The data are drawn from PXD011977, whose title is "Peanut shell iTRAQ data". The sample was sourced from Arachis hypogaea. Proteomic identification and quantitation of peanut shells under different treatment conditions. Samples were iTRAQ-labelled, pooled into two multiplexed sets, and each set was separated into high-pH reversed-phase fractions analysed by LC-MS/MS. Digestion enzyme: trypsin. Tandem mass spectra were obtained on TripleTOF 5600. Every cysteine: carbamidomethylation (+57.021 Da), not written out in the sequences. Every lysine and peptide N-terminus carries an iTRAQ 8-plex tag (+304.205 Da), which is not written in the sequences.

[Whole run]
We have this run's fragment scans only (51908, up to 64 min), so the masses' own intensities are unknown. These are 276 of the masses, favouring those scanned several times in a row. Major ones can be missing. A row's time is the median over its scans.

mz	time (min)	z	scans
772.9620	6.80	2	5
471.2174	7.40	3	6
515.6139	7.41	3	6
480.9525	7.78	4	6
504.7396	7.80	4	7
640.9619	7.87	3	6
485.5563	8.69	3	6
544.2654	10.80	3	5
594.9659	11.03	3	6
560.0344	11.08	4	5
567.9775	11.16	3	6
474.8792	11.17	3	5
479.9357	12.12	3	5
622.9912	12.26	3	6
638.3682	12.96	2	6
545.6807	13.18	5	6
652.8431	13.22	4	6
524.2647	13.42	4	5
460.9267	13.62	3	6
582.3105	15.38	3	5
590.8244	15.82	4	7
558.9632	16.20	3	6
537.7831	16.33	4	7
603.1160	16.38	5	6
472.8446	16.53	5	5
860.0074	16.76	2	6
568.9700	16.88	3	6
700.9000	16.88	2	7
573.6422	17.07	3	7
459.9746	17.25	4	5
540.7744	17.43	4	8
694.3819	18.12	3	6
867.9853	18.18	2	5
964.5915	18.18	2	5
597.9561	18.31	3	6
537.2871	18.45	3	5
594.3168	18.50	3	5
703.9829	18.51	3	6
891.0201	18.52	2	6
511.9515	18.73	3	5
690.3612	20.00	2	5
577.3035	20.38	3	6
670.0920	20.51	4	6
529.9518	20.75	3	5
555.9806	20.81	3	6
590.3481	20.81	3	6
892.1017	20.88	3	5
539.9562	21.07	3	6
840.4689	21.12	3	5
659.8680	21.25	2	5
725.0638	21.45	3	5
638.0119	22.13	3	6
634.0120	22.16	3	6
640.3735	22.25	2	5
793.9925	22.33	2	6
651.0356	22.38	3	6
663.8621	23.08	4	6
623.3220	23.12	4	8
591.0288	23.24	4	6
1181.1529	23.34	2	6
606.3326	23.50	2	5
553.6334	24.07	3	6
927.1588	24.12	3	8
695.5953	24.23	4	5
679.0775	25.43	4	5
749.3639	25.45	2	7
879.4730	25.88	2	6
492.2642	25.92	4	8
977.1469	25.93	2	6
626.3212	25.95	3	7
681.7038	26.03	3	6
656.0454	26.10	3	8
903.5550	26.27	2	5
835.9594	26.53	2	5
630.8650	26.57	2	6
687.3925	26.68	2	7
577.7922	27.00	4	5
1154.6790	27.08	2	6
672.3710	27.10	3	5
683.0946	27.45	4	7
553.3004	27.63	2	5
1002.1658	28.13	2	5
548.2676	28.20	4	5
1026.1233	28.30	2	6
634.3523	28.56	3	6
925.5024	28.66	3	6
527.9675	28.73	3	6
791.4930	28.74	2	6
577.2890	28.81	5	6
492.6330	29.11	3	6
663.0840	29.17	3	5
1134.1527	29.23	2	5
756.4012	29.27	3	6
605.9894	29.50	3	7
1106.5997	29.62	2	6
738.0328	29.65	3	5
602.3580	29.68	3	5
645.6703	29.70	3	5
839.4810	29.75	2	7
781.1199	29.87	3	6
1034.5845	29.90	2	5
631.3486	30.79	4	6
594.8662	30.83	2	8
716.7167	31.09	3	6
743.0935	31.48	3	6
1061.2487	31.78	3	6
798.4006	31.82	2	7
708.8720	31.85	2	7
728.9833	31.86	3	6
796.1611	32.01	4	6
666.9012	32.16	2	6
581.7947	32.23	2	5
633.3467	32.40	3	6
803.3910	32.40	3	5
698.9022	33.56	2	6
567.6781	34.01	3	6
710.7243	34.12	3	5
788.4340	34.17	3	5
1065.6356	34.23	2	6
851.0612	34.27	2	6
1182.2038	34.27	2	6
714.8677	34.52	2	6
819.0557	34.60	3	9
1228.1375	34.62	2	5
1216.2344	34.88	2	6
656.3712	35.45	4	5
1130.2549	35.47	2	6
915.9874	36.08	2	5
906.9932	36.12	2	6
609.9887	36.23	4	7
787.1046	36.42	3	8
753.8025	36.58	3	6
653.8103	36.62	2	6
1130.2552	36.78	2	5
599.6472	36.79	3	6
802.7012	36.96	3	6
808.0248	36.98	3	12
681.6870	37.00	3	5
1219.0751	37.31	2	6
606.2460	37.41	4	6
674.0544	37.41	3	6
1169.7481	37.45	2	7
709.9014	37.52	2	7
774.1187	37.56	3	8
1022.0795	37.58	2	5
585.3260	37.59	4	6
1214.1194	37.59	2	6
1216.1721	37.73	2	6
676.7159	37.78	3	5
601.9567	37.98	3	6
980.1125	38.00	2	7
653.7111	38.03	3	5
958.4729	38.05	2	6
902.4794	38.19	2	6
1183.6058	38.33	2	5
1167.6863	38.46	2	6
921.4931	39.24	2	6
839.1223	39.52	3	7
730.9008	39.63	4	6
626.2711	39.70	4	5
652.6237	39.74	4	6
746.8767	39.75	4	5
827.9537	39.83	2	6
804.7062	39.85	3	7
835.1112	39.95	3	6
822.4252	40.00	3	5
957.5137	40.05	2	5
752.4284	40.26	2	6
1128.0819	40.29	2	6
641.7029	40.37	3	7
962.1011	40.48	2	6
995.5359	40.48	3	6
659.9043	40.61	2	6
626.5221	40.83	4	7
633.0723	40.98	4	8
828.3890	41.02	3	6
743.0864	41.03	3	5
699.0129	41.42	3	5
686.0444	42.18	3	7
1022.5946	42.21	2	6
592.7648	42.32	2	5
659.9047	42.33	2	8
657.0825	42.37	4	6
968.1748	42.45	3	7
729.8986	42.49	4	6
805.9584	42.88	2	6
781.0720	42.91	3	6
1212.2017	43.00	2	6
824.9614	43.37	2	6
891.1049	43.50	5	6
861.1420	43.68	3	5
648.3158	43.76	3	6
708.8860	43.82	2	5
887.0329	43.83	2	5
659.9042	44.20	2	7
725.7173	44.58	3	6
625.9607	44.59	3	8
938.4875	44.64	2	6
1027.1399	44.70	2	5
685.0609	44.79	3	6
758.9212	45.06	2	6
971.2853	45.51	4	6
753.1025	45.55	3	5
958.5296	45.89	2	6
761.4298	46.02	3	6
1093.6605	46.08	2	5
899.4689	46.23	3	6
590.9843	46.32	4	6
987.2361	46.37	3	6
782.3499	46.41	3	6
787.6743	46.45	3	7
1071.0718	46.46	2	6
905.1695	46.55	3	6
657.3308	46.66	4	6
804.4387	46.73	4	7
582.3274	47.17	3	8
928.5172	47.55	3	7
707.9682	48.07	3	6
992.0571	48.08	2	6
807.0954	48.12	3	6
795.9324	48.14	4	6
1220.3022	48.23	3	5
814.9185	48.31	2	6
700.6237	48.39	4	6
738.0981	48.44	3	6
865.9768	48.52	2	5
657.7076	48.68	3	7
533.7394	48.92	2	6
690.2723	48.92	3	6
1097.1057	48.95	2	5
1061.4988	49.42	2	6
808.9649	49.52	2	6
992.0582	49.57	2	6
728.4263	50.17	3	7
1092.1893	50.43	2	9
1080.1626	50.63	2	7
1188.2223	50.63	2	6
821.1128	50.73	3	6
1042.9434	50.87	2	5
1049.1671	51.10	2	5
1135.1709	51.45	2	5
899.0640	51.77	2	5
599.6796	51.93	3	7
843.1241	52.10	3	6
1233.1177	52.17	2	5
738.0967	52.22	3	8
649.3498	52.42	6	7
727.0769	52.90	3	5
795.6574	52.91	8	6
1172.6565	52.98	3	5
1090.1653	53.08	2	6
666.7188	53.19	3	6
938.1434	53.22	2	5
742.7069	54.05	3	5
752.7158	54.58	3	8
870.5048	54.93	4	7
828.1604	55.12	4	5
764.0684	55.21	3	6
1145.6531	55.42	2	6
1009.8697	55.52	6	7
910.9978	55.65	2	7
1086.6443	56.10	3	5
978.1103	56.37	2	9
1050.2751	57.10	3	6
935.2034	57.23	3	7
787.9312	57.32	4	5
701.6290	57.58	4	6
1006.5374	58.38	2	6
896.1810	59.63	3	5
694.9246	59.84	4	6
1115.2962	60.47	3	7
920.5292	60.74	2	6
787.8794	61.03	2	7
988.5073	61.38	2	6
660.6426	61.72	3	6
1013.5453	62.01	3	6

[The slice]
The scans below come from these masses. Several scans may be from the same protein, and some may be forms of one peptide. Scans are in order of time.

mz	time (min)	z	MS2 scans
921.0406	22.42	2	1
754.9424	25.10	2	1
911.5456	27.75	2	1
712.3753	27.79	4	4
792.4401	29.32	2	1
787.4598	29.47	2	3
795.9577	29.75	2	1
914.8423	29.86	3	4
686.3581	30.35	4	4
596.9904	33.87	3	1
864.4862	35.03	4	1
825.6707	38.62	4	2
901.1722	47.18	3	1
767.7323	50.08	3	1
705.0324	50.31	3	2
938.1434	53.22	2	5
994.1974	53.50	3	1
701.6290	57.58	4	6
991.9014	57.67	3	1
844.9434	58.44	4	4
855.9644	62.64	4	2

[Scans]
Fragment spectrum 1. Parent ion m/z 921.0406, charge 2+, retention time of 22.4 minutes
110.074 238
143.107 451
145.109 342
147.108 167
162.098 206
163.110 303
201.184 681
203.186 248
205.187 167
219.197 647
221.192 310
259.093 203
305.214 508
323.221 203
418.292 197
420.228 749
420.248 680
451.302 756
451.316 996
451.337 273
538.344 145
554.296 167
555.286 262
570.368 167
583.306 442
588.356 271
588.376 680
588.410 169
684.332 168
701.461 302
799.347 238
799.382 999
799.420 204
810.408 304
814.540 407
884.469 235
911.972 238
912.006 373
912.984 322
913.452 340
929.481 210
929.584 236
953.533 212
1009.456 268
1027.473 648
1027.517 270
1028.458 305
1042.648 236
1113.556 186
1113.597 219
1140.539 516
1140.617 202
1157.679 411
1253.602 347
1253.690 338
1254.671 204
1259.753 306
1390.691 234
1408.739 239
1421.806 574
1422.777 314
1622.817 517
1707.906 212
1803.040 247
Call: DYTDIDLLHK
Confidence: 99%
From: phosphomevalonate kinase (Ahy_A07g034055, A0A445CAU7)
Annotated peaks:
110.074 238 imm H
143.107 451 ?
145.109 342 ?
147.108 167 ?
162.098 206 ?
163.110 303 ?
201.184 681 ?
203.186 248 ?
205.187 167 ?
219.197 647 ?
221.192 310 ?
259.093 203 ?
305.214 508 cleaved tag
323.221 203 ?
418.292 197 ?
420.228 749 ?
420.248 680 ?
451.302 756 ?
451.316 996 y1
451.337 273 ?
538.344 145 ?
554.296 167 ?
555.286 262 ?
570.368 167 y2-H2O
583.306 442 b2
588.356 271 ?
588.376 680 y2
588.410 169 ?
684.332 168 ?
701.461 302 y3
799.347 238 ?
799.382 999 b4
799.420 204 ?
810.408 304 ?
814.540 407 y4
884.469 235 ?
911.972 238 ?
912.006 373 precursor-H2O 2+
912.984 322 ?
913.452 340 ?
929.481 210 ?
929.584 236 y5
953.533 212 ?
1009.456 268 ?
1027.473 648 b6
1027.517 270 ?
1028.458 305 ?
1042.648 236 y6
1113.556 186 ?
1113.597 219 ?
1140.539 516 ?
1140.617 202 ?
1157.679 411 y7
1253.602 347 ?
1253.690 338 ?
1254.671 204 ?
1259.753 306 ?
1390.691 234 b9
1408.739 239 ?
1421.806 574 y9
1422.777 314 ?
1622.817 517 ?
1707.906 212 ?
1803.040 247 ?

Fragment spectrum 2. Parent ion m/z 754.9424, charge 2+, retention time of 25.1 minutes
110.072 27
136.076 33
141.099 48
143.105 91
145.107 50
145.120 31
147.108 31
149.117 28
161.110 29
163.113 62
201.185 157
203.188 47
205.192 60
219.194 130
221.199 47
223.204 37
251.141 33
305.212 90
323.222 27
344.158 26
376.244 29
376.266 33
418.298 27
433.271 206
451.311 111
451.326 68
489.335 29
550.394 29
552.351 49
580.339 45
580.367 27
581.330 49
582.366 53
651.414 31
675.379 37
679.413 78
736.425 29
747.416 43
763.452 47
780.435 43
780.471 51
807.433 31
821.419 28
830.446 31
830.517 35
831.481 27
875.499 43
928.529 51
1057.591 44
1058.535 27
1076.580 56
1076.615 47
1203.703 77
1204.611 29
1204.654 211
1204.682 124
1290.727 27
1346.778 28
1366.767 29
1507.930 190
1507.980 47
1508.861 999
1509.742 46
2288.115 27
Call: QFVTFMK
Confidence: 95%
From: Translationally-controlled tumor protein homolog (Ahy_B09g096458, A0A444XKY6)
Annotated peaks:
110.072 27 ?
136.076 33 ?
141.099 48 ?
143.105 91 ?
145.107 50 ?
145.120 31 ?
147.108 31 ?
149.117 28 ?
161.110 29 ?
163.113 62 ?
201.185 157 ?
203.188 47 ?
205.192 60 ?
219.194 130 ?
221.199 47 ?
223.204 37 ?
251.141 33 ?
305.212 90 cleaved tag
323.222 27 ?
344.158 26 ?
376.244 29 ?
376.266 33 ?
418.298 27 ?
433.271 206 b1
451.311 111 y1
451.326 68 ?
489.335 29 ?
550.394 29 ?
552.351 49 a2
580.339 45 b2
580.367 27 ?
581.330 49 ?
582.366 53 y2
651.414 31 a3
675.379 37 ?
679.413 78 b3
736.425 29 ?
747.416 43 ?
763.452 47 ?
780.435 43 ?
780.471 51 b4
807.433 31 ?
821.419 28 ?
830.446 31 ?
830.517 35 ?
831.481 27 ?
875.499 43 ?
928.529 51 ?
1057.591 44 ?
1058.535 27 ?
1076.580 56 ?
1076.615 47 y6
1203.703 77 ?
1204.611 29 ?
1204.654 211 ?
1204.682 124 ?
1290.727 27 ?
1346.778 28 ?
1366.767 29 ?
1507.930 190 ?
1507.980 47 ?
1508.861 999 ?
1509.742 46 ?
2288.115 27 ?

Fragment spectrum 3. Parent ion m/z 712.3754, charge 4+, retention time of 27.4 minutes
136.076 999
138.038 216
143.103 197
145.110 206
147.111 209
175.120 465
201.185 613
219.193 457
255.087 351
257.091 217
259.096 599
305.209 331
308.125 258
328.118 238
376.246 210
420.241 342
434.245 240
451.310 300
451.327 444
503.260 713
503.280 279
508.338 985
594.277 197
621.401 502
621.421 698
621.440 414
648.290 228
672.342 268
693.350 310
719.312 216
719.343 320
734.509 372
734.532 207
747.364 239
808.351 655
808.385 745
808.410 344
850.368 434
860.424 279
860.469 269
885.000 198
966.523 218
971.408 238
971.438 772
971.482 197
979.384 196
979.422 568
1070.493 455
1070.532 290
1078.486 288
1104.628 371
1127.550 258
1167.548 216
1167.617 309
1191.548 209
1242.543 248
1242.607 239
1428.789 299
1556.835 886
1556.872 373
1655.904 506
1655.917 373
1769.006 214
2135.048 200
Call: DHDKPVQQVIVEMTDGGVDR
Confidence: 99%
From: Alcohol dehydrogenase 1 (Ahy_B08g094338, A0A444Y8L6)
Annotated peaks:
136.076 999 ?
138.038 216 ?
143.103 197 ?
145.110 206 ?
147.111 209 ?
175.120 465 y1
201.185 613 ?
219.193 457 ?
255.087 351 ?
257.091 217 ?
259.096 599 ?
305.209 331 ?
308.125 258 ?
328.118 238 ?
376.246 210 ?
420.241 342 b1
434.245 240 ?
451.310 300 ?
451.327 444 ?
503.260 713 y5
503.280 279 ?
508.338 985 ?
594.277 197 ?
621.401 502 ?
621.421 698 ?
621.440 414 ?
648.290 228 ?
672.342 268 ?
693.350 310 ?
719.312 216 ?
719.343 320 y7
734.509 372 ?
734.532 207 ?
747.364 239 ?
808.351 655 ?
808.385 745 ?
808.410 344 ?
850.368 434 y8
860.424 279 ?
860.469 269 ?
885.000 198 b10 2+
966.523 218 ?
971.408 238 ?
971.438 772 ?
971.482 197 ?
979.384 196 ?
979.422 568 y9
1070.493 455 ?
1070.532 290 ?
1078.486 288 y10
1104.628 371 b4
1127.550 258 ?
1167.548 216 ?
1167.617 309 ?
1191.548 209 y11
1242.543 248 ?
1242.607 239 ?
1428.789 299 b7
1556.835 886 ?
1556.872 373 b8
1655.904 506 ?
1655.917 373 b9
1769.006 214 b10
2135.048 200 ?

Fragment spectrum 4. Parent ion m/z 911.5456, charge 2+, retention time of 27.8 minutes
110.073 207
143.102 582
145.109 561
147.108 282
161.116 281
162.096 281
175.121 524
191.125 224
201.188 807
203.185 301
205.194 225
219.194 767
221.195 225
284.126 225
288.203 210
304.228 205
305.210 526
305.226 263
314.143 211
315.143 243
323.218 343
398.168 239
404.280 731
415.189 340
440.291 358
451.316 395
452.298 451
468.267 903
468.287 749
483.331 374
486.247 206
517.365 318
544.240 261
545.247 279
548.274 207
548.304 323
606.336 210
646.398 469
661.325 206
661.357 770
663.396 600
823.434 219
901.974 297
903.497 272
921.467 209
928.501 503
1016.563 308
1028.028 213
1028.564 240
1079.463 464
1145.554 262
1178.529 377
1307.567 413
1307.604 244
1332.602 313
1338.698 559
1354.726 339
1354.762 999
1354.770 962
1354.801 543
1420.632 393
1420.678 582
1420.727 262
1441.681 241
Call: YPPYQSIFAK
Confidence: 45%
Next best: YYKVTAEALR (5%)
More than one peptide fits the precursor and some of the fragments.
From: V-type proton ATPase subunit (Ahy_A04g017692, A0A444ZQB2), if the peptide is right
Annotated peaks under the best match:
110.073 207 ?
143.102 582 ?
145.109 561 ?
147.108 282 ?
161.116 281 ?
162.096 281 ?
175.121 524 ?
191.125 224 ?
201.188 807 ?
203.185 301 ?
205.194 225 ?
219.194 767 ?
221.195 225 ?
284.126 225 ?
288.203 210 ?
304.228 205 ?
305.210 526 ?
305.226 263 ?
314.143 211 ?
315.143 243 ?
323.218 343 ?
398.168 239 ?
404.280 731 ?
415.189 340 ?
440.291 358 ?
451.316 395 y1
452.298 451 ?
468.267 903 b1
468.287 749 ?
483.331 374 ?
486.247 206 ?
517.365 318 ?
544.240 261 ?
545.247 279 ?
548.274 207 ?
548.304 323 ?
606.336 210 ?
646.398 469 ?
661.325 206 ?
661.357 770 ?
663.396 600 ?
823.434 219 ?
901.974 297 ?
903.497 272 ?
921.467 209 ?
928.501 503 ?
1016.563 308 ?
1028.028 213 ?
1028.564 240 ?
1079.463 464 ?
1145.554 262 ?
1178.529 377 ?
1307.567 413 ?
1307.604 244 ?
1332.602 313 ?
1338.698 559 ?
1354.726 339 ?
1354.762 999 ?
1354.770 962 y9
1354.801 543 ?
1420.632 393 ?
1420.678 582 ?
1420.727 262 ?
1441.681 241 ?

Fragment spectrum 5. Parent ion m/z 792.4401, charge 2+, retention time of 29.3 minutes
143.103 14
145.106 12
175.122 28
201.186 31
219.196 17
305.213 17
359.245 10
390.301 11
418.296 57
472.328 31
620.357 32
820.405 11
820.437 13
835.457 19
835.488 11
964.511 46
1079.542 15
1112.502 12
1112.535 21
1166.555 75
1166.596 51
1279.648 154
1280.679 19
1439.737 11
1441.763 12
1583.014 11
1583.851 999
Call: not identified

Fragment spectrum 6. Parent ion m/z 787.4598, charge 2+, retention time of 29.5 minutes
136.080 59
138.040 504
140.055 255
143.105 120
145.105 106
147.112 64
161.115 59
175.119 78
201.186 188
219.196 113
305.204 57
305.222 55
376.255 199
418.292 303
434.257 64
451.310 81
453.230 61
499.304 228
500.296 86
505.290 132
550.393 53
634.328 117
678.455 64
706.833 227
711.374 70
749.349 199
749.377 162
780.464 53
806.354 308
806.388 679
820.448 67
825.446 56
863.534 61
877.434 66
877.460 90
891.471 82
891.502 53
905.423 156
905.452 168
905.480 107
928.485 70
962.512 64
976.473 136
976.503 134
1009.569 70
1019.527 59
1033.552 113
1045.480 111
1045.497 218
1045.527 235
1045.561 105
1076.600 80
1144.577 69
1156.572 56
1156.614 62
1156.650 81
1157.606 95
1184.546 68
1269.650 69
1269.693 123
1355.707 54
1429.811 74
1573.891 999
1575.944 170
Call: LFLANPDLPNR
Confidence: 90%
From: NADH:flavin oxidoreductase/NADH oxidase N-terminal domain-containing protein (Ahy_B06g085741, A0A444YVF5)
Annotated peaks:
136.080 59 ?
138.040 504 ?
140.055 255 ?
143.105 120 ?
145.105 106 ?
147.112 64 ?
161.115 59 ?
175.119 78 y1
201.186 188 ?
219.196 113 ?
305.204 57 ?
305.222 55 ?
376.255 199 ?
418.292 303 b1
434.257 64 ?
451.310 81 ?
453.230 61 ?
499.304 228 y4
500.296 86 ?
505.290 132 ?
550.393 53 ?
634.328 117 ?
678.455 64 b3
706.833 227 ?
711.374 70 y6
749.349 199 ?
749.377 162 ?
780.464 53 ?
806.354 308 ?
806.388 679 ?
820.448 67 ?
825.446 56 ?
863.534 61 b5
877.434 66 ?
877.460 90 ?
891.471 82 ?
891.502 53 ?
905.423 156 ?
905.452 168 ?
905.480 107 ?
928.485 70 ?
962.512 64 ?
976.473 136 ?
976.503 134 ?
1009.569 70 ?
1019.527 59 ?
1033.552 113 ?
1045.480 111 ?
1045.497 218 ?
1045.527 235 ?
1045.561 105 ?
1076.600 80 ?
1144.577 69 ?
1156.572 56 ?
1156.614 62 y10
1156.650 81 ?
1157.606 95 ?
1184.546 68 ?
1269.650 69 ?
1269.693 123 ?
1355.707 54 ?
1429.811 74 ?
1573.891 999 ?
1575.944 170 ?

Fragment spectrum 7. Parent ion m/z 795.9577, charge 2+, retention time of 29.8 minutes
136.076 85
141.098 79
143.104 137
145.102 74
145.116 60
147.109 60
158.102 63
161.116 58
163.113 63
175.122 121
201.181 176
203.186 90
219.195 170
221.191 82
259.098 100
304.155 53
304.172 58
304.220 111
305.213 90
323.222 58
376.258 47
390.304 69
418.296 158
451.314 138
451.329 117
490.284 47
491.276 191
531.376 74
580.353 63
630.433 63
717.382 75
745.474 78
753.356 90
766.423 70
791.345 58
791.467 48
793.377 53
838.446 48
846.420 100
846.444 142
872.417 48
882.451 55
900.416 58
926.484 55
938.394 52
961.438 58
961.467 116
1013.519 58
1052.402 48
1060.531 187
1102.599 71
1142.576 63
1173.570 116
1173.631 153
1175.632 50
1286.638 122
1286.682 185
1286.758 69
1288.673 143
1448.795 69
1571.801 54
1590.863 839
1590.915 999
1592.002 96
Call: LLVDEATEQLR
Confidence: 99%
From: SMC hinge domain-containing protein (Ahy_A07g031603, A0A445C4G7)
Annotated peaks:
136.076 85 ?
141.098 79 ?
143.104 137 ?
145.102 74 ?
145.116 60 ?
147.109 60 ?
158.102 63 ?
161.116 58 ?
163.113 63 ?
175.122 121 y1
201.181 176 ?
203.186 90 ?
219.195 170 ?
221.191 82 ?
259.098 100 ?
304.155 53 ?
304.172 58 ?
304.220 111 ?
305.213 90 cleaved tag
323.222 58 ?
376.258 47 ?
390.304 69 a1
418.296 158 b1
451.314 138 ?
451.329 117 ?
490.284 47 ?
491.276 191 ?
531.376 74 b2
580.353 63 ?
630.433 63 ?
717.382 75 y6
745.474 78 b4
753.356 90 ?
766.423 70 ?
791.345 58 ?
791.467 48 ?
793.377 53 ?
838.446 48 ?
846.420 100 y7
846.444 142 ?
872.417 48 ?
882.451 55 ?
900.416 58 ?
926.484 55 ?
938.394 52 ?
961.438 58 ?
961.467 116 y8
1013.519 58 ?
1052.402 48 ?
1060.531 187 y9
1102.599 71 ?
1142.576 63 ?
1173.570 116 ?
1173.631 153 y10
1175.632 50 b8
1286.638 122 ?
1286.682 185 b9-NH3
1286.758 69 ?
1288.673 143 ?
1448.795 69 ?
1571.801 54 ?
1590.863 839 ?
1590.915 999 ?
1592.002 96 ?

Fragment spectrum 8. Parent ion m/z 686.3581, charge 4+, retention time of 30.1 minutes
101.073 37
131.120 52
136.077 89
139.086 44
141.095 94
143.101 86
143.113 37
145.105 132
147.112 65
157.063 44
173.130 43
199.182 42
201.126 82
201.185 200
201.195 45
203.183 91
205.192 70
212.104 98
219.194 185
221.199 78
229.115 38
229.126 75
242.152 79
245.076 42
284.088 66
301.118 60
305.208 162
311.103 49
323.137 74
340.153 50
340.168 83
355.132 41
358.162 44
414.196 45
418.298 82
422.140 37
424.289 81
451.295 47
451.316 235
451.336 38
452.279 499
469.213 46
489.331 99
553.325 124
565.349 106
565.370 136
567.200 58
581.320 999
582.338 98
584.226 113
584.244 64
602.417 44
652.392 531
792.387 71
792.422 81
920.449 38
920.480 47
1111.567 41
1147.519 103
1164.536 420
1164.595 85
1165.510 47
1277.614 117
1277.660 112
Call: FEPNQEDLILQGDSSISNK
Confidence: 99%
From: Legume lectin domain-containing protein (Ahy_A07g036498, A0A445CGD5)
Annotated peaks:
101.073 37 ?
131.120 52 ?
136.077 89 ?
139.086 44 ?
141.095 94 ?
143.101 86 ?
143.113 37 ?
145.105 132 ?
147.112 65 ?
157.063 44 ?
173.130 43 ?
199.182 42 ?
201.126 82 ?
201.185 200 ?
201.195 45 ?
203.183 91 ?
205.192 70 ?
212.104 98 internal PN
219.194 185 ?
221.199 78 ?
229.115 38 internal DL
229.126 75 ?
242.152 79 ?
245.076 42 internal ED
284.088 66 ?
301.118 60 ?
305.208 162 ?
311.103 49 ?
323.137 74 ?
340.153 50 ?
340.168 83 ?
355.132 41 ?
358.162 44 internal EDL
414.196 45 internal LQGD
418.298 82 ?
422.140 37 ?
424.289 81 a1
451.295 47 ?
451.316 235 y1
451.336 38 ?
452.279 499 b1
469.213 46 ?
489.331 99 ?
553.325 124 a2
565.349 106 ?
565.370 136 y2
567.200 58 ?
581.320 999 b2
582.338 98 ?
584.226 113 internal PNQED
584.244 64 ?
602.417 44 ?
652.392 531 y3
792.387 71 ?
792.422 81 b4
920.449 38 ?
920.480 47 b5
1111.567 41 ?
1147.519 103 b7-NH3
1164.536 420 b7
1164.595 85 ?
1165.510 47 ?
1277.614 117 b8
1277.660 112 ?

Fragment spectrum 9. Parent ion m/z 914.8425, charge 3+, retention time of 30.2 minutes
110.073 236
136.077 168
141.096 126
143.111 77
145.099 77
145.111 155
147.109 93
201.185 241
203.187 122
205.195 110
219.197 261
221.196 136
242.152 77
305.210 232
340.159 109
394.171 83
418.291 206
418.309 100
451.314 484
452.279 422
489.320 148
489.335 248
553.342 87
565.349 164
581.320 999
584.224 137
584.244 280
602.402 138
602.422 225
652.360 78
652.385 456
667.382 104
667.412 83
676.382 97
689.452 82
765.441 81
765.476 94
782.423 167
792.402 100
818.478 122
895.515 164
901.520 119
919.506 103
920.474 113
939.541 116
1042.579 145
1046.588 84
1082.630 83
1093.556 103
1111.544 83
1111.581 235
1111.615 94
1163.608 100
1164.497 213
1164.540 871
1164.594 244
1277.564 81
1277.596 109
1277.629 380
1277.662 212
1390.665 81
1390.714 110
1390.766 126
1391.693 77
The same neutral mass as scan 8, in a different charge state and at about the same time. Shared peaks include scan 8's b1, b2, b5, b7, b8, y1 and y3.
Call: FEPNQEDLILQGDSSISNK
Confidence: 99%
From: Legume lectin domain-containing protein (Ahy_A07g036498, A0A445CGD5)
Annotated peaks:
110.073 236 ?
136.077 168 ?
141.096 126 ?
143.111 77 ?
145.099 77 ?
145.111 155 ?
147.109 93 ?
201.185 241 ?
203.187 122 ?
205.195 110 ?
219.197 261 ?
221.196 136 ?
242.152 77 ?
305.210 232 cleaved tag
340.159 109 internal PNQ
394.171 83 ?
418.291 206 ?
418.309 100 ?
451.314 484 y1
452.279 422 b1
489.320 148 ?
489.335 248 ?
553.342 87 ?
565.349 164 ?
581.320 999 b2
584.224 137 internal PNQED
584.244 280 ?
602.402 138 ?
602.422 225 ?
652.360 78 ?
652.385 456 y3
667.382 104 ?
667.412 83 ?
676.382 97 ?
689.452 82 ?
765.441 81 ?
765.476 94 y4
782.423 167 ?
792.402 100 ?
818.478 122 ?
895.515 164 ?
901.520 119 ?
919.506 103 ?
920.474 113 b5
939.541 116 y6
1042.579 145 ?
1046.588 84 ?
1082.630 83 ?
1093.556 103 ?
1111.544 83 ?
1111.581 235 y8
1111.615 94 ?
1163.608 100 ?
1164.497 213 ?
1164.540 871 b7
1164.594 244 ?
1277.564 81 ?
1277.596 109 ?
1277.629 380 b8
1277.662 212 ?
1390.665 81 ?
1390.714 110 b9
1390.766 126 ?
1391.693 77 ?

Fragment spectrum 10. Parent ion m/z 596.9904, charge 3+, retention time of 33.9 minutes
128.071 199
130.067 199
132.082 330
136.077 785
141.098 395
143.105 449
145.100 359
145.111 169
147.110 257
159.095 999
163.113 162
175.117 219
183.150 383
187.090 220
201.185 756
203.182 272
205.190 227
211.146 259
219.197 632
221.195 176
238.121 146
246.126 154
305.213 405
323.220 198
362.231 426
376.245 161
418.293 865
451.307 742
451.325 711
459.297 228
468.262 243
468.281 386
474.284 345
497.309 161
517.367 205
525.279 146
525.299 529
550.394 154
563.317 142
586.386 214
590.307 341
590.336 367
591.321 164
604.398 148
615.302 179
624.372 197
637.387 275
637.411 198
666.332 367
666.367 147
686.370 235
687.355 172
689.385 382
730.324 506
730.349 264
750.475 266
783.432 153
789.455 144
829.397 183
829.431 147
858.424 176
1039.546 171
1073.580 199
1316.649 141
Call: none found

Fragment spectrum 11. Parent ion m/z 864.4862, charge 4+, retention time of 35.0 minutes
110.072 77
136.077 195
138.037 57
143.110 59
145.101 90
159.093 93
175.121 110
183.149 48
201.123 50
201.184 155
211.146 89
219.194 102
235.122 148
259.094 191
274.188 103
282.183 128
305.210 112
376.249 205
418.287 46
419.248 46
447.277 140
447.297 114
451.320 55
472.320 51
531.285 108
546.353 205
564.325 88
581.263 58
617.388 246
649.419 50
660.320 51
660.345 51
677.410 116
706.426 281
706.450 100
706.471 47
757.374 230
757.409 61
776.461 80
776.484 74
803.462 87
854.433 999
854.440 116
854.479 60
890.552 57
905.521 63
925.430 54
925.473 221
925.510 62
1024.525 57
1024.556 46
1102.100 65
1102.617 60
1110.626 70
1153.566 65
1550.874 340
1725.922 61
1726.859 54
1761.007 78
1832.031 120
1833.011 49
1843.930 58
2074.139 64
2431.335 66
Call: AAVAWEEGKPLAIEEVEVAPPEAGEVR
Confidence: 99%
From: Alcohol dehydrogenase 1 (Ahy_B08g094338, A0A444Y8L6)
Annotated peaks:
110.072 77 ?
136.077 195 ?
138.037 57 ?
143.110 59 ?
145.101 90 ?
159.093 93 imm W
175.121 110 y1
183.149 48 ?
201.123 50 ?
201.184 155 ?
211.146 89 ?
219.194 102 ?
235.122 148 ?
259.094 191 ?
274.188 103 y2
282.183 128 ?
305.210 112 cleaved tag
376.249 205 b1
418.287 46 ?
419.248 46 ?
447.277 140 ?
447.297 114 ?
451.320 55 ?
472.320 51 ?
531.285 108 y5
546.353 205 b3
564.325 88 ?
581.263 58 ?
617.388 246 b4
649.419 50 ?
660.320 51 y6
660.345 51 ?
677.410 116 ?
706.426 281 ?
706.450 100 ?
706.471 47 ?
757.374 230 y7
757.409 61 ?
776.461 80 ?
776.484 74 ?
803.462 87 b5
854.433 999 ?
854.440 116 y8
854.479 60 ?
890.552 57 ?
905.521 63 ?
925.430 54 ?
925.473 221 y9
925.510 62 ?
1024.525 57 ?
1024.556 46 y10
1102.100 65 b15 2+
1102.617 60 ?
1110.626 70 ?
1153.566 65 y11
1550.874 340 b9
1725.922 61 ?
1726.859 54 ?
1761.007 78 b11
1832.031 120 b12
1833.011 49 ?
1843.930 58 ?
2074.139 64 b14
2431.335 66 b17
Probable co-eluting peptide: TTGIVLDSGDGVSHTVPIYEGYALPHAILR [z=4] - y4 472.320, b3 564.325, b4 677.410, y8 890.552

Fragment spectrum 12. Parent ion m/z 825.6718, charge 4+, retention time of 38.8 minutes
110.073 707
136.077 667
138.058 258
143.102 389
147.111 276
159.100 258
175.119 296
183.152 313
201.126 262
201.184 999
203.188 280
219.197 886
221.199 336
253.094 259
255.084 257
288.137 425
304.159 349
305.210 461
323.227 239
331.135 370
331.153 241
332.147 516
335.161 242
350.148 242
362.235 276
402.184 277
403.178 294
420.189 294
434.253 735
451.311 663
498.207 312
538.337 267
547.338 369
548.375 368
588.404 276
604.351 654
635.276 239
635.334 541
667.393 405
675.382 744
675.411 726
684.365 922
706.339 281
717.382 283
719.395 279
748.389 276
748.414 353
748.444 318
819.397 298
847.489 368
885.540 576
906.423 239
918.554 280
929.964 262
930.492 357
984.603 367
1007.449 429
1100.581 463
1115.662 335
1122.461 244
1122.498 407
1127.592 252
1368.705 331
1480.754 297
Call: ELGAPIVMHDYLTGGFTAN[Deamidated]TSLAHYCR
Confidence: 50%
Next best: ELGAPIVMHDYLTGGFTANTSLAHYCR isolated at M+1 (40%)
Either deamidation, or the instrument picked a heavier isotope.
From: Ribulose bisphosphate carboxylase large chain (Ahy_A09g044407, A0A445BK17)
Annotated peaks under the best match:
110.073 707 imm H
136.077 667 imm Y
138.058 258 ?
143.102 389 ?
147.111 276 ?
159.100 258 ?
175.119 296 y1
183.152 313 ?
201.126 262 ?
201.184 999 ?
203.188 280 ?
219.197 886 ?
221.199 336 ?
253.094 259 ?
255.084 257 ?
288.137 425 ?
304.159 349 ?
305.210 461 cleaved tag
323.227 239 ?
331.135 370 ?
331.153 241 ?
332.147 516 ?
335.161 242 ?
350.148 242 ?
362.235 276 ?
402.184 277 ?
403.178 294 ?
420.189 294 ?
434.253 735 b1
451.311 663 ?
498.207 312 y3
538.337 267 ?
547.338 369 b2
548.375 368 ?
588.404 276 ?
604.351 654 b3
635.276 239 y4
635.334 541 ?
667.393 405 ?
675.382 744 ?
675.411 726 b4
684.365 922 b10 2+
706.339 281 ?
717.382 283 ?
719.395 279 ?
748.389 276 ?
748.414 353 ?
748.444 318 ?
819.397 298 y6
847.489 368 ?
885.540 576 b6
906.423 239 y7
918.554 280 ?
929.964 262 ?
930.492 357 ?
984.603 367 b7
1007.449 429 ?
1100.581 463 ?
1115.662 335 b8
1122.461 244 ?
1122.498 407 y9
1127.592 252 ?
1368.705 331 ?
1480.754 297 ?

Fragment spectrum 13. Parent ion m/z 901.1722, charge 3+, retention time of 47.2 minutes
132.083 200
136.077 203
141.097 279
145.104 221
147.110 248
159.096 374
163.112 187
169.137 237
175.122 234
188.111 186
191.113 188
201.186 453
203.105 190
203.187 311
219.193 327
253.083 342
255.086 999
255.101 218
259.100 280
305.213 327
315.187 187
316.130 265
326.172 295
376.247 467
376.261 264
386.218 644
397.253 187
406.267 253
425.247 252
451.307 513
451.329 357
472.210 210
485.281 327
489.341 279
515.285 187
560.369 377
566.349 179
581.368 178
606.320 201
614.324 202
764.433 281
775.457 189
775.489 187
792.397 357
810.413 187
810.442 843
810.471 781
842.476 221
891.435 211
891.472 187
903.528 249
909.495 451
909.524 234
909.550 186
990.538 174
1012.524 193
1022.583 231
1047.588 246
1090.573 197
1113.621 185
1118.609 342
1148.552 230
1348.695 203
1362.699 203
Call: TAGEEVQEVDIISAIEFDK
Confidence: 90%
From: Serine/threonine-protein phosphatase 2A 55 kDa regulatory subunit B (Ahy_B08g094403, A0A444Y923)
Annotated peaks:
132.083 200 ?
136.077 203 ?
141.097 279 ?
145.104 221 ?
147.110 248 ?
159.096 374 ?
163.112 187 ?
169.137 237 ?
175.122 234 ?
188.111 186 ?
191.113 188 ?
201.186 453 ?
203.105 190 ?
203.187 311 ?
219.193 327 ?
253.083 342 ?
255.086 999 ?
255.101 218 ?
259.100 280 ?
305.213 327 cleaved tag
315.187 187 ?
316.130 265 ?
326.172 295 ?
376.247 467 ?
376.261 264 ?
386.218 644 ?
397.253 187 ?
406.267 253 b1
425.247 252 ?
451.307 513 ?
451.329 357 ?
472.210 210 ?
485.281 327 ?
489.341 279 ?
515.285 187 ?
560.369 377 ?
566.349 179 y2
581.368 178 ?
606.320 201 ?
614.324 202 ?
764.433 281 ?
775.457 189 ?
775.489 187 ?
792.397 357 b5
810.413 187 ?
810.442 843 ?
810.471 781 ?
842.476 221 ?
891.435 211 ?
891.472 187 b6
903.528 249 ?
909.495 451 ?
909.524 234 ?
909.550 186 ?
990.538 174 ?
1012.524 193 ?
1022.583 231 ?
1047.588 246 ?
1090.573 197 ?
1113.621 185 y7
1118.609 342 ?
1148.552 230 b8
1348.695 203 ?
1362.699 203 ?
Probable co-eluting peptide: AIASQQSGAFTWEIVPVEVPGGR [z=3] - y4 386.218, b3 560.369, y6 614.324, b6 903.528, y9 909.524, b9 1118.609

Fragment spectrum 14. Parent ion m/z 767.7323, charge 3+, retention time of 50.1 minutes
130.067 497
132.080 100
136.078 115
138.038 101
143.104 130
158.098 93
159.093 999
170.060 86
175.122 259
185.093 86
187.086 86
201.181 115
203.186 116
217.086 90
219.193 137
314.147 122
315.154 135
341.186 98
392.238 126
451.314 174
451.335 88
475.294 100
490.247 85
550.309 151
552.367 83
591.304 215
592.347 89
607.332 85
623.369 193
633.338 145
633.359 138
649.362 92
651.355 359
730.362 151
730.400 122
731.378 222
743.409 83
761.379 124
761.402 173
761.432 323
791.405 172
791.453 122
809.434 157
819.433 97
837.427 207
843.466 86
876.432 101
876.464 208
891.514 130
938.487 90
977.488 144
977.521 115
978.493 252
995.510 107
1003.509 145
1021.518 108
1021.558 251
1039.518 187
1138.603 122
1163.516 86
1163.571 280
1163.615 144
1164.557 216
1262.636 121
Call: STGTWTTVWTDGLTSLDR
Confidence: 99%
From: Ribulose bisphosphate carboxylase large chain (Ahy_A09g044407, A0A445BK17)
Annotated peaks:
130.067 497 ?
132.080 100 ?
136.078 115 ?
138.038 101 ?
143.104 130 ?
158.098 93 ?
159.093 999 imm W
170.060 86 ?
175.122 259 y1
185.093 86 ?
187.086 86 ?
201.181 115 ?
203.186 116 ?
217.086 90 ?
219.193 137 ?
314.147 122 ?
315.154 135 ?
341.186 98 ?
392.238 126 b1
451.314 174 ?
451.335 88 ?
475.294 100 ?
490.247 85 ?
550.309 151 b3
552.367 83 ?
591.304 215 y5
592.347 89 ?
607.332 85 ?
623.369 193 ?
633.338 145 ?
633.359 138 b4-H2O
649.362 92 ?
651.355 359 b4
730.362 151 ?
730.400 122 ?
731.378 222 ?
743.409 83 y7-H2O
761.379 124 ?
761.402 173 y7
761.432 323 ?
791.405 172 ?
791.453 122 ?
809.434 157 a5
819.433 97 b5-H2O
837.427 207 b5
843.466 86 ?
876.432 101 y8
876.464 208 ?
891.514 130 ?
938.487 90 b6
977.488 144 y9
977.521 115 ?
978.493 252 ?
995.510 107 ?
1003.509 145 ?
1021.518 108 b7-H2O
1021.558 251 ?
1039.518 187 b7
1138.603 122 b8
1163.516 86 ?
1163.571 280 y10
1163.615 144 ?
1164.557 216 ?
1262.636 121 y11

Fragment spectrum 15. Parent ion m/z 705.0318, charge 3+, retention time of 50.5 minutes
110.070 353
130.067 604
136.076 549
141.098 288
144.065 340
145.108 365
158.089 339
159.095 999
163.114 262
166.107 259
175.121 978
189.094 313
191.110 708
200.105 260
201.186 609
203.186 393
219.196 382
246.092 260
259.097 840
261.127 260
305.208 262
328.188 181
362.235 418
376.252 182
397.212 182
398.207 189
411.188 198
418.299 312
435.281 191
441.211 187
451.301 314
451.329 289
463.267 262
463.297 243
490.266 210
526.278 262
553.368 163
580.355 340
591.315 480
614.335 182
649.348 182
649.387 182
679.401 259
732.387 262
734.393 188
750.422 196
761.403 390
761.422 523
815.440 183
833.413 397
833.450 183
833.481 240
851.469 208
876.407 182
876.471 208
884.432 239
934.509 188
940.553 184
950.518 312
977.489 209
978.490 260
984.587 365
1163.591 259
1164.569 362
Relative to scan 14, this peptide measures about 188.10 Da lighter. Recurring here: scan 14's y1, y5, y9 and y10. Shifted by that mass: that scan's b8 to 950.518 (b6 here).
Call: GTWTTVWTDGLTSLDR
Confidence: 99%
From: Ribulose bisphosphate carboxylase large chain (Ahy_A09g044407, A0A445BK17)
Annotated peaks:
110.070 353 ?
130.067 604 ?
136.076 549 ?
141.098 288 ?
144.065 340 ?
145.108 365 ?
158.089 339 ?
159.095 999 imm W
163.114 262 ?
166.107 259 ?
175.121 978 y1
189.094 313 ?
191.110 708 ?
200.105 260 ?
201.186 609 ?
203.186 393 ?
219.196 382 ?
246.092 260 ?
259.097 840 ?
261.127 260 ?
305.208 262 ?
328.188 181 ?
362.235 418 b1
376.252 182 ?
397.212 182 ?
398.207 189 ?
411.188 198 ?
418.299 312 ?
435.281 191 a2
441.211 187 ?
451.301 314 ?
451.329 289 ?
463.267 262 ?
463.297 243 ?
490.266 210 y4
526.278 262 ?
553.368 163 ?
580.355 340 ?
591.315 480 y5
614.335 182 ?
649.348 182 ?
649.387 182 ?
679.401 259 ?
732.387 262 b4-H2O
734.393 188 ?
750.422 196 b4
761.403 390 ?
761.422 523 y7
815.440 183 ?
833.413 397 ?
833.450 183 b5-H2O
833.481 240 ?
851.469 208 b5
876.407 182 ?
876.471 208 ?
884.432 239 ?
934.509 188 ?
940.553 184 ?
950.518 312 b6
977.489 209 y9
978.490 260 ?
984.587 365 ?
1163.591 259 y10
1164.569 362 ?

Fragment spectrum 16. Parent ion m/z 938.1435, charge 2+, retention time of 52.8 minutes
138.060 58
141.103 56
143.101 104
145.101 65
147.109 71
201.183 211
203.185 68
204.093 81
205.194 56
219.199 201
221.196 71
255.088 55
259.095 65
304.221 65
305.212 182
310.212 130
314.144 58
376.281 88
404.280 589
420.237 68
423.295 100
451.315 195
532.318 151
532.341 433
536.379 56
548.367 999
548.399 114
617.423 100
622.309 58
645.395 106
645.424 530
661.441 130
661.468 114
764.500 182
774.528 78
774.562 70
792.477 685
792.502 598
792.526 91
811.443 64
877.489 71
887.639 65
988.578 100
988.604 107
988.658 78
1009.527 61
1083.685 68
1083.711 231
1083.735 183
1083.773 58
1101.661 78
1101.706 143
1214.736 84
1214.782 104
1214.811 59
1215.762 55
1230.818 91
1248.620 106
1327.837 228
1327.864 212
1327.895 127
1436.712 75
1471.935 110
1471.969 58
Call: VQLFPVILLPK
Confidence: 99%
From: Adenosine kinase (Ahy_A02g005504, A0A445E7D6)
Annotated peaks:
138.060 58 ?
141.103 56 ?
143.101 104 ?
145.101 65 ?
147.109 71 ?
201.183 211 ?
203.185 68 ?
204.093 81 ?
205.194 56 ?
219.199 201 ?
221.196 71 ?
255.088 55 ?
259.095 65 ?
304.221 65 ?
305.212 182 cleaved tag
310.212 130 internal PVI
314.144 58 ?
376.281 88 a1
404.280 589 b1
420.237 68 ?
423.295 100 internal PVIL
451.315 195 y1
532.318 151 ?
532.341 433 b2
536.379 56 internal PVILL
548.367 999 y2
548.399 114 ?
617.423 100 a3
622.309 58 ?
645.395 106 ?
645.424 530 b3
661.441 130 ?
661.468 114 y3
764.500 182 a4
774.528 78 y4
774.562 70 ?
792.477 685 ?
792.502 598 b4
792.526 91 ?
811.443 64 ?
877.489 71 ?
887.639 65 y5
988.578 100 ?
988.604 107 b6
988.658 78 ?
1009.527 61 ?
1083.685 68 b7-H2O
1083.711 231 ?
1083.735 183 y7
1083.773 58 ?
1101.661 78 ?
1101.706 143 b7
1214.736 84 ?
1214.782 104 b8
1214.811 59 ?
1215.762 55 ?
1230.818 91 y8
1248.620 106 ?
1327.837 228 ?
1327.864 212 b9
1327.895 127 ?
1436.712 75 ?
1471.935 110 ?
1471.969 58 y10

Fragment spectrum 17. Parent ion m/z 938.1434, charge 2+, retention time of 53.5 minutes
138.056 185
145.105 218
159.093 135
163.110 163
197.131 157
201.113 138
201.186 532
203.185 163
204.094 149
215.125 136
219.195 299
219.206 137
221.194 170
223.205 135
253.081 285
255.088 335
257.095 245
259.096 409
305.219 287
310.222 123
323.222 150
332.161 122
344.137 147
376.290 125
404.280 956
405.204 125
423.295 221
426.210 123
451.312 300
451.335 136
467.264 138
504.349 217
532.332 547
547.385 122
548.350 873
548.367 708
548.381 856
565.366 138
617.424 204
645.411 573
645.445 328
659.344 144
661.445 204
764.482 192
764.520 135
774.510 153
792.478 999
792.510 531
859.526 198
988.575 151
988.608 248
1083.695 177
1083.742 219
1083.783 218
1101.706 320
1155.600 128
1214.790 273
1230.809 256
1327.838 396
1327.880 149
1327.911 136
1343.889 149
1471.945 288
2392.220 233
Same precursor as scan 16. The peaks in common include scan 16's b7, b8, b9, y1, y2, y7, y8 and y10.
Call: VQLFPVILLPK
Confidence: 99%
From: Adenosine kinase (Ahy_A02g005504, A0A445E7D6)
Annotated peaks:
138.056 185 ?
145.105 218 ?
159.093 135 ?
163.110 163 ?
197.131 157 ?
201.113 138 ?
201.186 532 ?
203.185 163 ?
204.094 149 ?
215.125 136 ?
219.195 299 ?
219.206 137 ?
221.194 170 ?
223.205 135 ?
253.081 285 ?
255.088 335 ?
257.095 245 ?
259.096 409 ?
305.219 287 ?
310.222 123 ?
323.222 150 ?
332.161 122 ?
344.137 147 ?
376.290 125 a1
404.280 956 b1
405.204 125 ?
423.295 221 internal PVIL
426.210 123 ?
451.312 300 y1
451.335 136 ?
467.264 138 ?
504.349 217 a2
532.332 547 b2
547.385 122 ?
548.350 873 ?
548.367 708 y2
548.381 856 ?
565.366 138 ?
617.424 204 a3
645.411 573 b3
645.445 328 ?
659.344 144 ?
661.445 204 y3
764.482 192 ?
764.520 135 ?
774.510 153 ?
792.478 999 b4
792.510 531 ?
859.526 198 ?
988.575 151 ?
988.608 248 b6
1083.695 177 b7-H2O
1083.742 219 y7
1083.783 218 ?
1101.706 320 b7
1155.600 128 ?
1214.790 273 b8
1230.809 256 y8
1327.838 396 ?
1327.880 149 b9
1327.911 136 ?
1343.889 149 y9
1471.945 288 y10
2392.220 233 ?

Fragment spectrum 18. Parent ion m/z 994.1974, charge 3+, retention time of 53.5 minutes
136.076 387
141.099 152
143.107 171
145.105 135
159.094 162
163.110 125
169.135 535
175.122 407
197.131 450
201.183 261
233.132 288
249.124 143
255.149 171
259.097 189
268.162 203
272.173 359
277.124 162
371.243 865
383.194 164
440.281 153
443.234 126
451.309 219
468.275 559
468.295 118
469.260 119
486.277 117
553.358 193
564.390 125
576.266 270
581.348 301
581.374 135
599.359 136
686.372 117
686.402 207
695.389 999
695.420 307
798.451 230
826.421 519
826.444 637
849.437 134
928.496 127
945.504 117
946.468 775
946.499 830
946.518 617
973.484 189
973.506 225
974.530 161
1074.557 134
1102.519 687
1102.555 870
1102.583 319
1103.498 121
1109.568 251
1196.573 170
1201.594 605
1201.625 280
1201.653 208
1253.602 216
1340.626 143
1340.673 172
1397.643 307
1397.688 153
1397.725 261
Call: unknown
Some peaks fit a peptide that may have been co-isolated: YLNMFEVPVANGSGSYPYSLDVPR [z=3] - y2 272.173, y3 371.243, b4 826.444, y8 946.499, b5 973.506, b6 1102.555, y9 1109.568, b7 1201.625

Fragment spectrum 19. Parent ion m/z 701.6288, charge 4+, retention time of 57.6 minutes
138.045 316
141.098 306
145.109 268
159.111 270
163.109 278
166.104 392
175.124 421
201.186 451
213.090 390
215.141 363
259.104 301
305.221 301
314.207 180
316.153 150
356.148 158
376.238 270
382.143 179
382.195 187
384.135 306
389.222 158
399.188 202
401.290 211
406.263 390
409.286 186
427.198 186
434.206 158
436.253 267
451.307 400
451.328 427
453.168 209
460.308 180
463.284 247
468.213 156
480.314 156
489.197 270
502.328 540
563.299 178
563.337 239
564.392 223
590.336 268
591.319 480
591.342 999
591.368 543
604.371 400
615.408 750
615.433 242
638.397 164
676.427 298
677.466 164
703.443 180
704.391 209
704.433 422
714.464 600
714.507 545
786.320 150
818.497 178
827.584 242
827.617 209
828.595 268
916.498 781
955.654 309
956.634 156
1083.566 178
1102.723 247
Call: TGQLPDPASTDNAEFQIVLTIIR
Confidence: 90%
From: Adenosylhomocysteinase (Ahy_B03g061767, A0A444ZRU7)
Annotated peaks:
138.045 316 ?
141.098 306 ?
145.109 268 ?
159.111 270 ?
163.109 278 ?
166.104 392 ?
175.124 421 ?
201.186 451 ?
213.090 390 ?
215.141 363 ?
259.104 301 ?
305.221 301 ?
314.207 180 internal VLT
316.153 150 ?
356.148 158 ?
376.238 270 ?
382.143 179 ?
382.195 187 ?
384.135 306 ?
389.222 158 internal FQI
399.188 202 ?
401.290 211 y3
406.263 390 b1
409.286 186 ?
427.198 186 ?
434.206 158 ?
436.253 267 ?
451.307 400 ?
451.328 427 ?
453.168 209 ?
460.308 180 ?
463.284 247 b2
468.213 156 internal PDPAS
480.314 156 ?
489.197 270 ?
502.328 540 y4
563.299 178 ?
563.337 239 a3
564.392 223 ?
590.336 268 ?
591.319 480 ?
591.342 999 b3
591.368 543 ?
604.371 400 ?
615.408 750 y5
615.433 242 ?
638.397 164 ?
676.427 298 ?
677.466 164 ?
703.443 180 ?
704.391 209 ?
704.433 422 b4
714.464 600 ?
714.507 545 ?
786.320 150 ?
818.497 178 ?
827.584 242 y7
827.617 209 ?
828.595 268 ?
916.498 781 b6
955.654 309 ?
956.634 156 ?
1083.566 178 ?
1102.723 247 ?

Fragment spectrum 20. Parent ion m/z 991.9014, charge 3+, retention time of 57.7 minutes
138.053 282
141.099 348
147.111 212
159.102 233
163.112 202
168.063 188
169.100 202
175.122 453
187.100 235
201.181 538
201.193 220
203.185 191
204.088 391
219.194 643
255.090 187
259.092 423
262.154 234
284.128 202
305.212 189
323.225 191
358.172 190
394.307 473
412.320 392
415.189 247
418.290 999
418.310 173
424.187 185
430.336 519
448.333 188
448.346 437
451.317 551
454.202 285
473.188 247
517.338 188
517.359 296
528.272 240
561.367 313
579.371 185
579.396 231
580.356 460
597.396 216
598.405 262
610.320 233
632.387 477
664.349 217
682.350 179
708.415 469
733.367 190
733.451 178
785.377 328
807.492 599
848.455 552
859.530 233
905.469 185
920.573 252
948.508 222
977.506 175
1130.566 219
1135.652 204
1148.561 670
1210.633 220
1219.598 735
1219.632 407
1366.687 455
Call: LVDTNGAGDAFVGGFLSQLVQEK
Confidence: 90%
From: Adenosine kinase (Ahy_A02g005504, A0A445E7D6)
Annotated peaks:
138.053 282 ?
141.099 348 ?
147.111 212 ?
159.102 233 ?
163.112 202 ?
168.063 188 ?
169.100 202 ?
175.122 453 ?
187.100 235 ?
201.181 538 ?
201.193 220 ?
203.185 191 ?
204.088 391 ?
219.194 643 ?
255.090 187 ?
259.092 423 ?
262.154 234 ?
284.128 202 ?
305.212 189 cleaved tag
323.225 191 ?
358.172 190 ?
394.307 473 ?
412.320 392 ?
415.189 247 ?
418.290 999 b1
418.310 173 ?
424.187 185 ?
430.336 519 ?
448.333 188 ?
448.346 437 ?
451.317 551 y1
454.202 285 ?
473.188 247 ?
517.338 188 ?
517.359 296 b2
528.272 240 ?
561.367 313 ?
579.371 185 ?
579.396 231 ?
580.356 460 y2
597.396 216 ?
598.405 262 ?
610.320 233 ?
632.387 477 b3
664.349 217 ?
682.350 179 ?
708.415 469 y3
733.367 190 ?
733.451 178 b4
785.377 328 ?
807.492 599 y4
848.455 552 ?
859.530 233 ?
905.469 185 ?
920.573 252 y5
948.508 222 ?
977.506 175 ?
1130.566 219 b9-NH3
1135.652 204 y7
1148.561 670 ?
1210.633 220 ?
1219.598 735 ?
1219.632 407 ?
1366.687 455 ?

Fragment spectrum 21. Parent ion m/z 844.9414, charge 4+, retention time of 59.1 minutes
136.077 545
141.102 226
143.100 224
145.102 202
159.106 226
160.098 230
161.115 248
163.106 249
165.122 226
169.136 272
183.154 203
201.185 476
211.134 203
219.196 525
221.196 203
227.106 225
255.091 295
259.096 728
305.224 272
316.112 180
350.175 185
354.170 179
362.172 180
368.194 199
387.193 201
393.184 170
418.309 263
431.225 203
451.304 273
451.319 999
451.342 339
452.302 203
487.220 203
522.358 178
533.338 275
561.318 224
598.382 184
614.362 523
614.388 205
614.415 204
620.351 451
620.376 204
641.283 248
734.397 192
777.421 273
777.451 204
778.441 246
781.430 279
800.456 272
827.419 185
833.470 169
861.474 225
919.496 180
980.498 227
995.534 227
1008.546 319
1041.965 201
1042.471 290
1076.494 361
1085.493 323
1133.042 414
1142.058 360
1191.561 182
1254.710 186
Call: LSDLQFFVGESMHDDGSLVFAYYK
Confidence: 90%
From: Translationally-controlled tumor protein homolog (Ahy_B09g096458, A0A444XKY6)
Annotated peaks:
136.077 545 imm Y
141.102 226 ?
143.100 224 ?
145.102 202 ?
159.106 226 ?
160.098 230 ?
161.115 248 ?
163.106 249 ?
165.122 226 ?
169.136 272 ?
183.154 203 ?
201.185 476 ?
211.134 203 ?
219.196 525 ?
221.196 203 ?
227.106 225 ?
255.091 295 ?
259.096 728 ?
305.224 272 ?
316.112 180 ?
350.175 185 ?
354.170 179 ?
362.172 180 ?
368.194 199 ?
387.193 201 ?
393.184 170 ?
418.309 263 ?
431.225 203 ?
451.304 273 ?
451.319 999 y1
451.342 339 ?
452.302 203 ?
487.220 203 ?
522.358 178 ?
533.338 275 ?
561.318 224 ?
598.382 184 ?
614.362 523 ?
614.388 205 y2
614.415 204 ?
620.351 451 b3
620.376 204 ?
641.283 248 ?
734.397 192 ?
777.421 273 ?
777.451 204 y3
778.441 246 ?
781.430 279 ?
800.456 272 ?
827.419 185 ?
833.470 169 ?
861.474 225 ?
919.496 180 ?
980.498 227 ?
995.534 227 y5
1008.546 319 ?
1041.965 201 ?
1042.471 290 ?
1076.494 361 b17-H2O 2+
1085.493 323 b17 2+
1133.042 414 b18-H2O 2+
1142.058 360 b18 2+
1191.561 182 b19 2+
1254.710 186 b8

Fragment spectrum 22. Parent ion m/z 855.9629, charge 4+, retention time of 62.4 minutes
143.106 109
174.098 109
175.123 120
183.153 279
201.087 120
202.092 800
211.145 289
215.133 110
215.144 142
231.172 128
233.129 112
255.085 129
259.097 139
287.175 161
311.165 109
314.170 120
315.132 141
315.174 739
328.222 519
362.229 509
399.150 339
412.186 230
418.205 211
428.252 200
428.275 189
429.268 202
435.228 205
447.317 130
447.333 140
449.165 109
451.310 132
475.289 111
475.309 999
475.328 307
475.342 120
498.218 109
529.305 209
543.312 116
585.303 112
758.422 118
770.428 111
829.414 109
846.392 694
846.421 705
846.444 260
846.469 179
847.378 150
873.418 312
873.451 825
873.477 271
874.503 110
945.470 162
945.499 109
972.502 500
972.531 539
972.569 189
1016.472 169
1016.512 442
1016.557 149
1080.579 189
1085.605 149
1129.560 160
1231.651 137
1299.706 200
Call: GIPADDVIVDFGEQIMSVTIAVPGQEPYR
Confidence: 90%
From: Protein SGT1 homolog (Ahy_A05g024661, A0A445D6C3)
Annotated peaks:
143.106 109 ?
174.098 109 ?
175.123 120 ?
183.153 279 ?
201.087 120 ?
202.092 800 ?
211.145 289 ?
215.133 110 ?
215.144 142 ?
231.172 128 ?
233.129 112 ?
255.085 129 ?
259.097 139 ?
287.175 161 ?
311.165 109 ?
314.170 120 ?
315.132 141 ?
315.174 739 ?
328.222 519 ?
362.229 509 b1
399.150 339 internal PADD
412.186 230 ?
418.205 211 y3-NH3
428.252 200 ?
428.275 189 ?
429.268 202 ?
435.228 205 y3
447.317 130 a2
447.333 140 ?
449.165 109 internal DFGE
451.310 132 ?
475.289 111 ?
475.309 999 b2
475.328 307 ?
475.342 120 ?
498.218 109 internal PADDV
529.305 209 ?
543.312 116 ?
585.303 112 ?
758.422 118 b5
770.428 111 ?
829.414 109 ?
846.392 694 ?
846.421 705 y7
846.444 260 ?
846.469 179 ?
847.378 150 ?
873.418 312 ?
873.451 825 b6
873.477 271 ?
874.503 110 ?
945.470 162 y8
945.499 109 ?
972.502 500 ?
972.531 539 b7
972.569 189 ?
1016.472 169 ?
1016.512 442 y9
1016.557 149 ?
1080.579 189 ?
1085.605 149 b8
1129.560 160 ?
1231.651 137 ?
1299.706 200 b10

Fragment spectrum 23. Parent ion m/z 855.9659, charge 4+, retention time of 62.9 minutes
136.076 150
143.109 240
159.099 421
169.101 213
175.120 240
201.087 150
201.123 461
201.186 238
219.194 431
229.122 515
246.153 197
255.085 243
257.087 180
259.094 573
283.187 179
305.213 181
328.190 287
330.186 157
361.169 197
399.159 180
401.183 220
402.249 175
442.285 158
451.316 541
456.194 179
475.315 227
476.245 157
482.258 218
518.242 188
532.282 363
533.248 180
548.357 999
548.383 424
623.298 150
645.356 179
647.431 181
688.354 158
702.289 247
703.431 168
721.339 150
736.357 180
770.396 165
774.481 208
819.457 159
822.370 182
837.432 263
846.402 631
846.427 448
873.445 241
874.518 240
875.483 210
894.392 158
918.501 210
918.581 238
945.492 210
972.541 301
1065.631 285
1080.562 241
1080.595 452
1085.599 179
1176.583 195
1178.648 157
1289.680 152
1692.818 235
Same precursor as scan 22 and at about the same time. Shared peaks include that scan's b2, b6, b7, b8 and y7.
Call: GIPADDVIVDFGEQIMSVTIAVPGQEPYR
Confidence: 90%
From: Protein SGT1 homolog (Ahy_A05g024661, A0A445D6C3)
Annotated peaks:
136.076 150 imm Y
143.109 240 ?
159.099 421 ?
169.101 213 ?
175.120 240 y1
201.087 150 ?
201.123 461 ?
201.186 238 ?
219.194 431 ?
229.122 515 ?
246.153 197 ?
255.085 243 ?
257.087 180 ?
259.094 573 ?
283.187 179 ?
305.213 181 cleaved tag
328.190 287 ?
330.186 157 ?
361.169 197 ?
399.159 180 ?
401.183 220 ?
402.249 175 ?
442.285 158 ?
451.316 541 ?
456.194 179 ?
475.315 227 b2
476.245 157 ?
482.258 218 ?
518.242 188 ?
532.282 363 ?
533.248 180 ?
548.357 999 ?
548.383 424 ?
623.298 150 ?
645.356 179 ?
647.431 181 ?
688.354 158 ?
702.289 247 ?
703.431 168 ?
721.339 150 ?
736.357 180 ?
770.396 165 ?
774.481 208 ?
819.457 159 ?
822.370 182 ?
837.432 263 ?
846.402 631 y7
846.427 448 ?
873.445 241 b6
874.518 240 ?
875.483 210 ?
894.392 158 ?
918.501 210 ?
918.581 238 ?
945.492 210 y8
972.541 301 b7
1065.631 285 ?
1080.562 241 ?
1080.595 452 ?
1085.599 179 b8
1176.583 195 ?
1178.648 157 ?
1289.680 152 ?
1692.818 235 ?

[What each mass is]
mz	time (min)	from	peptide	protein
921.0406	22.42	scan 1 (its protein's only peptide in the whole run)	DYTDIDLLHK	phosphomevalonate kinase (A0A445CAU7) (rests on one peptide)
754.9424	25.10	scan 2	QFVTFMK	Translationally-controlled tumor protein homolog (A0A444XKY6)
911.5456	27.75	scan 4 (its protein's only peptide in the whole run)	YPPYQSIFAK (only a guess)	V-type proton ATPase subunit (A0A444ZQB2), if the peptide is right (rests on one peptide)
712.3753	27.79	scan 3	DHDKPVQQVIVEMTDGGVDR	Alcohol dehydrogenase 1 (A0A444Y8L6)
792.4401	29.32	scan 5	unassigned	-
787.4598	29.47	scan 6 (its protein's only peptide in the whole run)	LFLANPDLPNR	NADH:flavin oxidoreductase/NADH oxidase N-terminal domain-containing protein (A0A444YVF5) (rests on one peptide)
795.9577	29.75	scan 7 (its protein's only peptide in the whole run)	LLVDEATEQLR	SMC hinge domain-containing protein (A0A445C4G7) (rests on one peptide)
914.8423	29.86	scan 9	FEPNQEDLILQGDSSISNK	Legume lectin domain-containing protein (A0A445CGD5)
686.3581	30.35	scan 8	FEPNQEDLILQGDSSISNK	Legume lectin domain-containing protein (A0A445CGD5)
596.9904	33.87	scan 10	unassigned	-
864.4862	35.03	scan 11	AAVAWEEGKPLAIEEVEVAPPEAGEVR	Alcohol dehydrogenase 1 (A0A444Y8L6)
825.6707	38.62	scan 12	ELGAPIVMHDYLTGGFTAN[Deamidated]TSLAHYCR (uncertain)	Ribulose bisphosphate carboxylase large chain (A0A445BK17)
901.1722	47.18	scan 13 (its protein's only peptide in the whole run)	TAGEEVQEVDIISAIEFDK	Serine/threonine-protein phosphatase 2A 55 kDa regulatory subunit B (A0A444Y923) (rests on one peptide)
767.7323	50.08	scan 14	STGTWTTVWTDGLTSLDR	Ribulose bisphosphate carboxylase large chain (A0A445BK17)
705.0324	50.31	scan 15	GTWTTVWTDGLTSLDR	Ribulose bisphosphate carboxylase large chain (A0A445BK17)
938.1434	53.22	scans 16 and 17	VQLFPVILLPK	Adenosine kinase (A0A445E7D6)
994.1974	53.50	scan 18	unassigned	-
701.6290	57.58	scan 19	TGQLPDPASTDNAEFQIVLTIIR	Adenosylhomocysteinase (A0A444ZRU7)
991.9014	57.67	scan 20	LVDTNGAGDAFVGGFLSQLVQEK	Adenosine kinase (A0A445E7D6)
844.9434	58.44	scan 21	LSDLQFFVGESMHDDGSLVFAYYK	Translationally-controlled tumor protein homolog (A0A444XKY6)
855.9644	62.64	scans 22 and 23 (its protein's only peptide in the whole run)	GIPADDVIVDFGEQIMSVTIAVPGQEPYR	Protein SGT1 homolog (A0A445D6C3) (rests on one peptide)

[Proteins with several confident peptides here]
- Scans 2 and 21: 2 peptides of Translationally-controlled tumor protein homolog (Ahy_B09g096458, A0A444XKY6). These scans cover residues 86-92 and 125-148 of its 168 residues.
- Scans 3 and 11: 2 peptides of Alcohol dehydrogenase 1 (Ahy_B08g094338, A0A444Y8L6). These scans cover residues 14-40 and 251-270 of its 382 residues.
- Scans 12, 14 and 15: 3 peptides of Ribulose bisphosphate carboxylase large chain (Ahy_A09g044407, A0A445BK17). These scans cover residues 69-86 and 223-249 of its 495 residues.
- Scans 16, 17 and 20: 2 peptides of Adenosine kinase (Ahy_A02g005504, A0A445E7D6). These scans cover residues 277-287 and 290-312 of its 343 residues.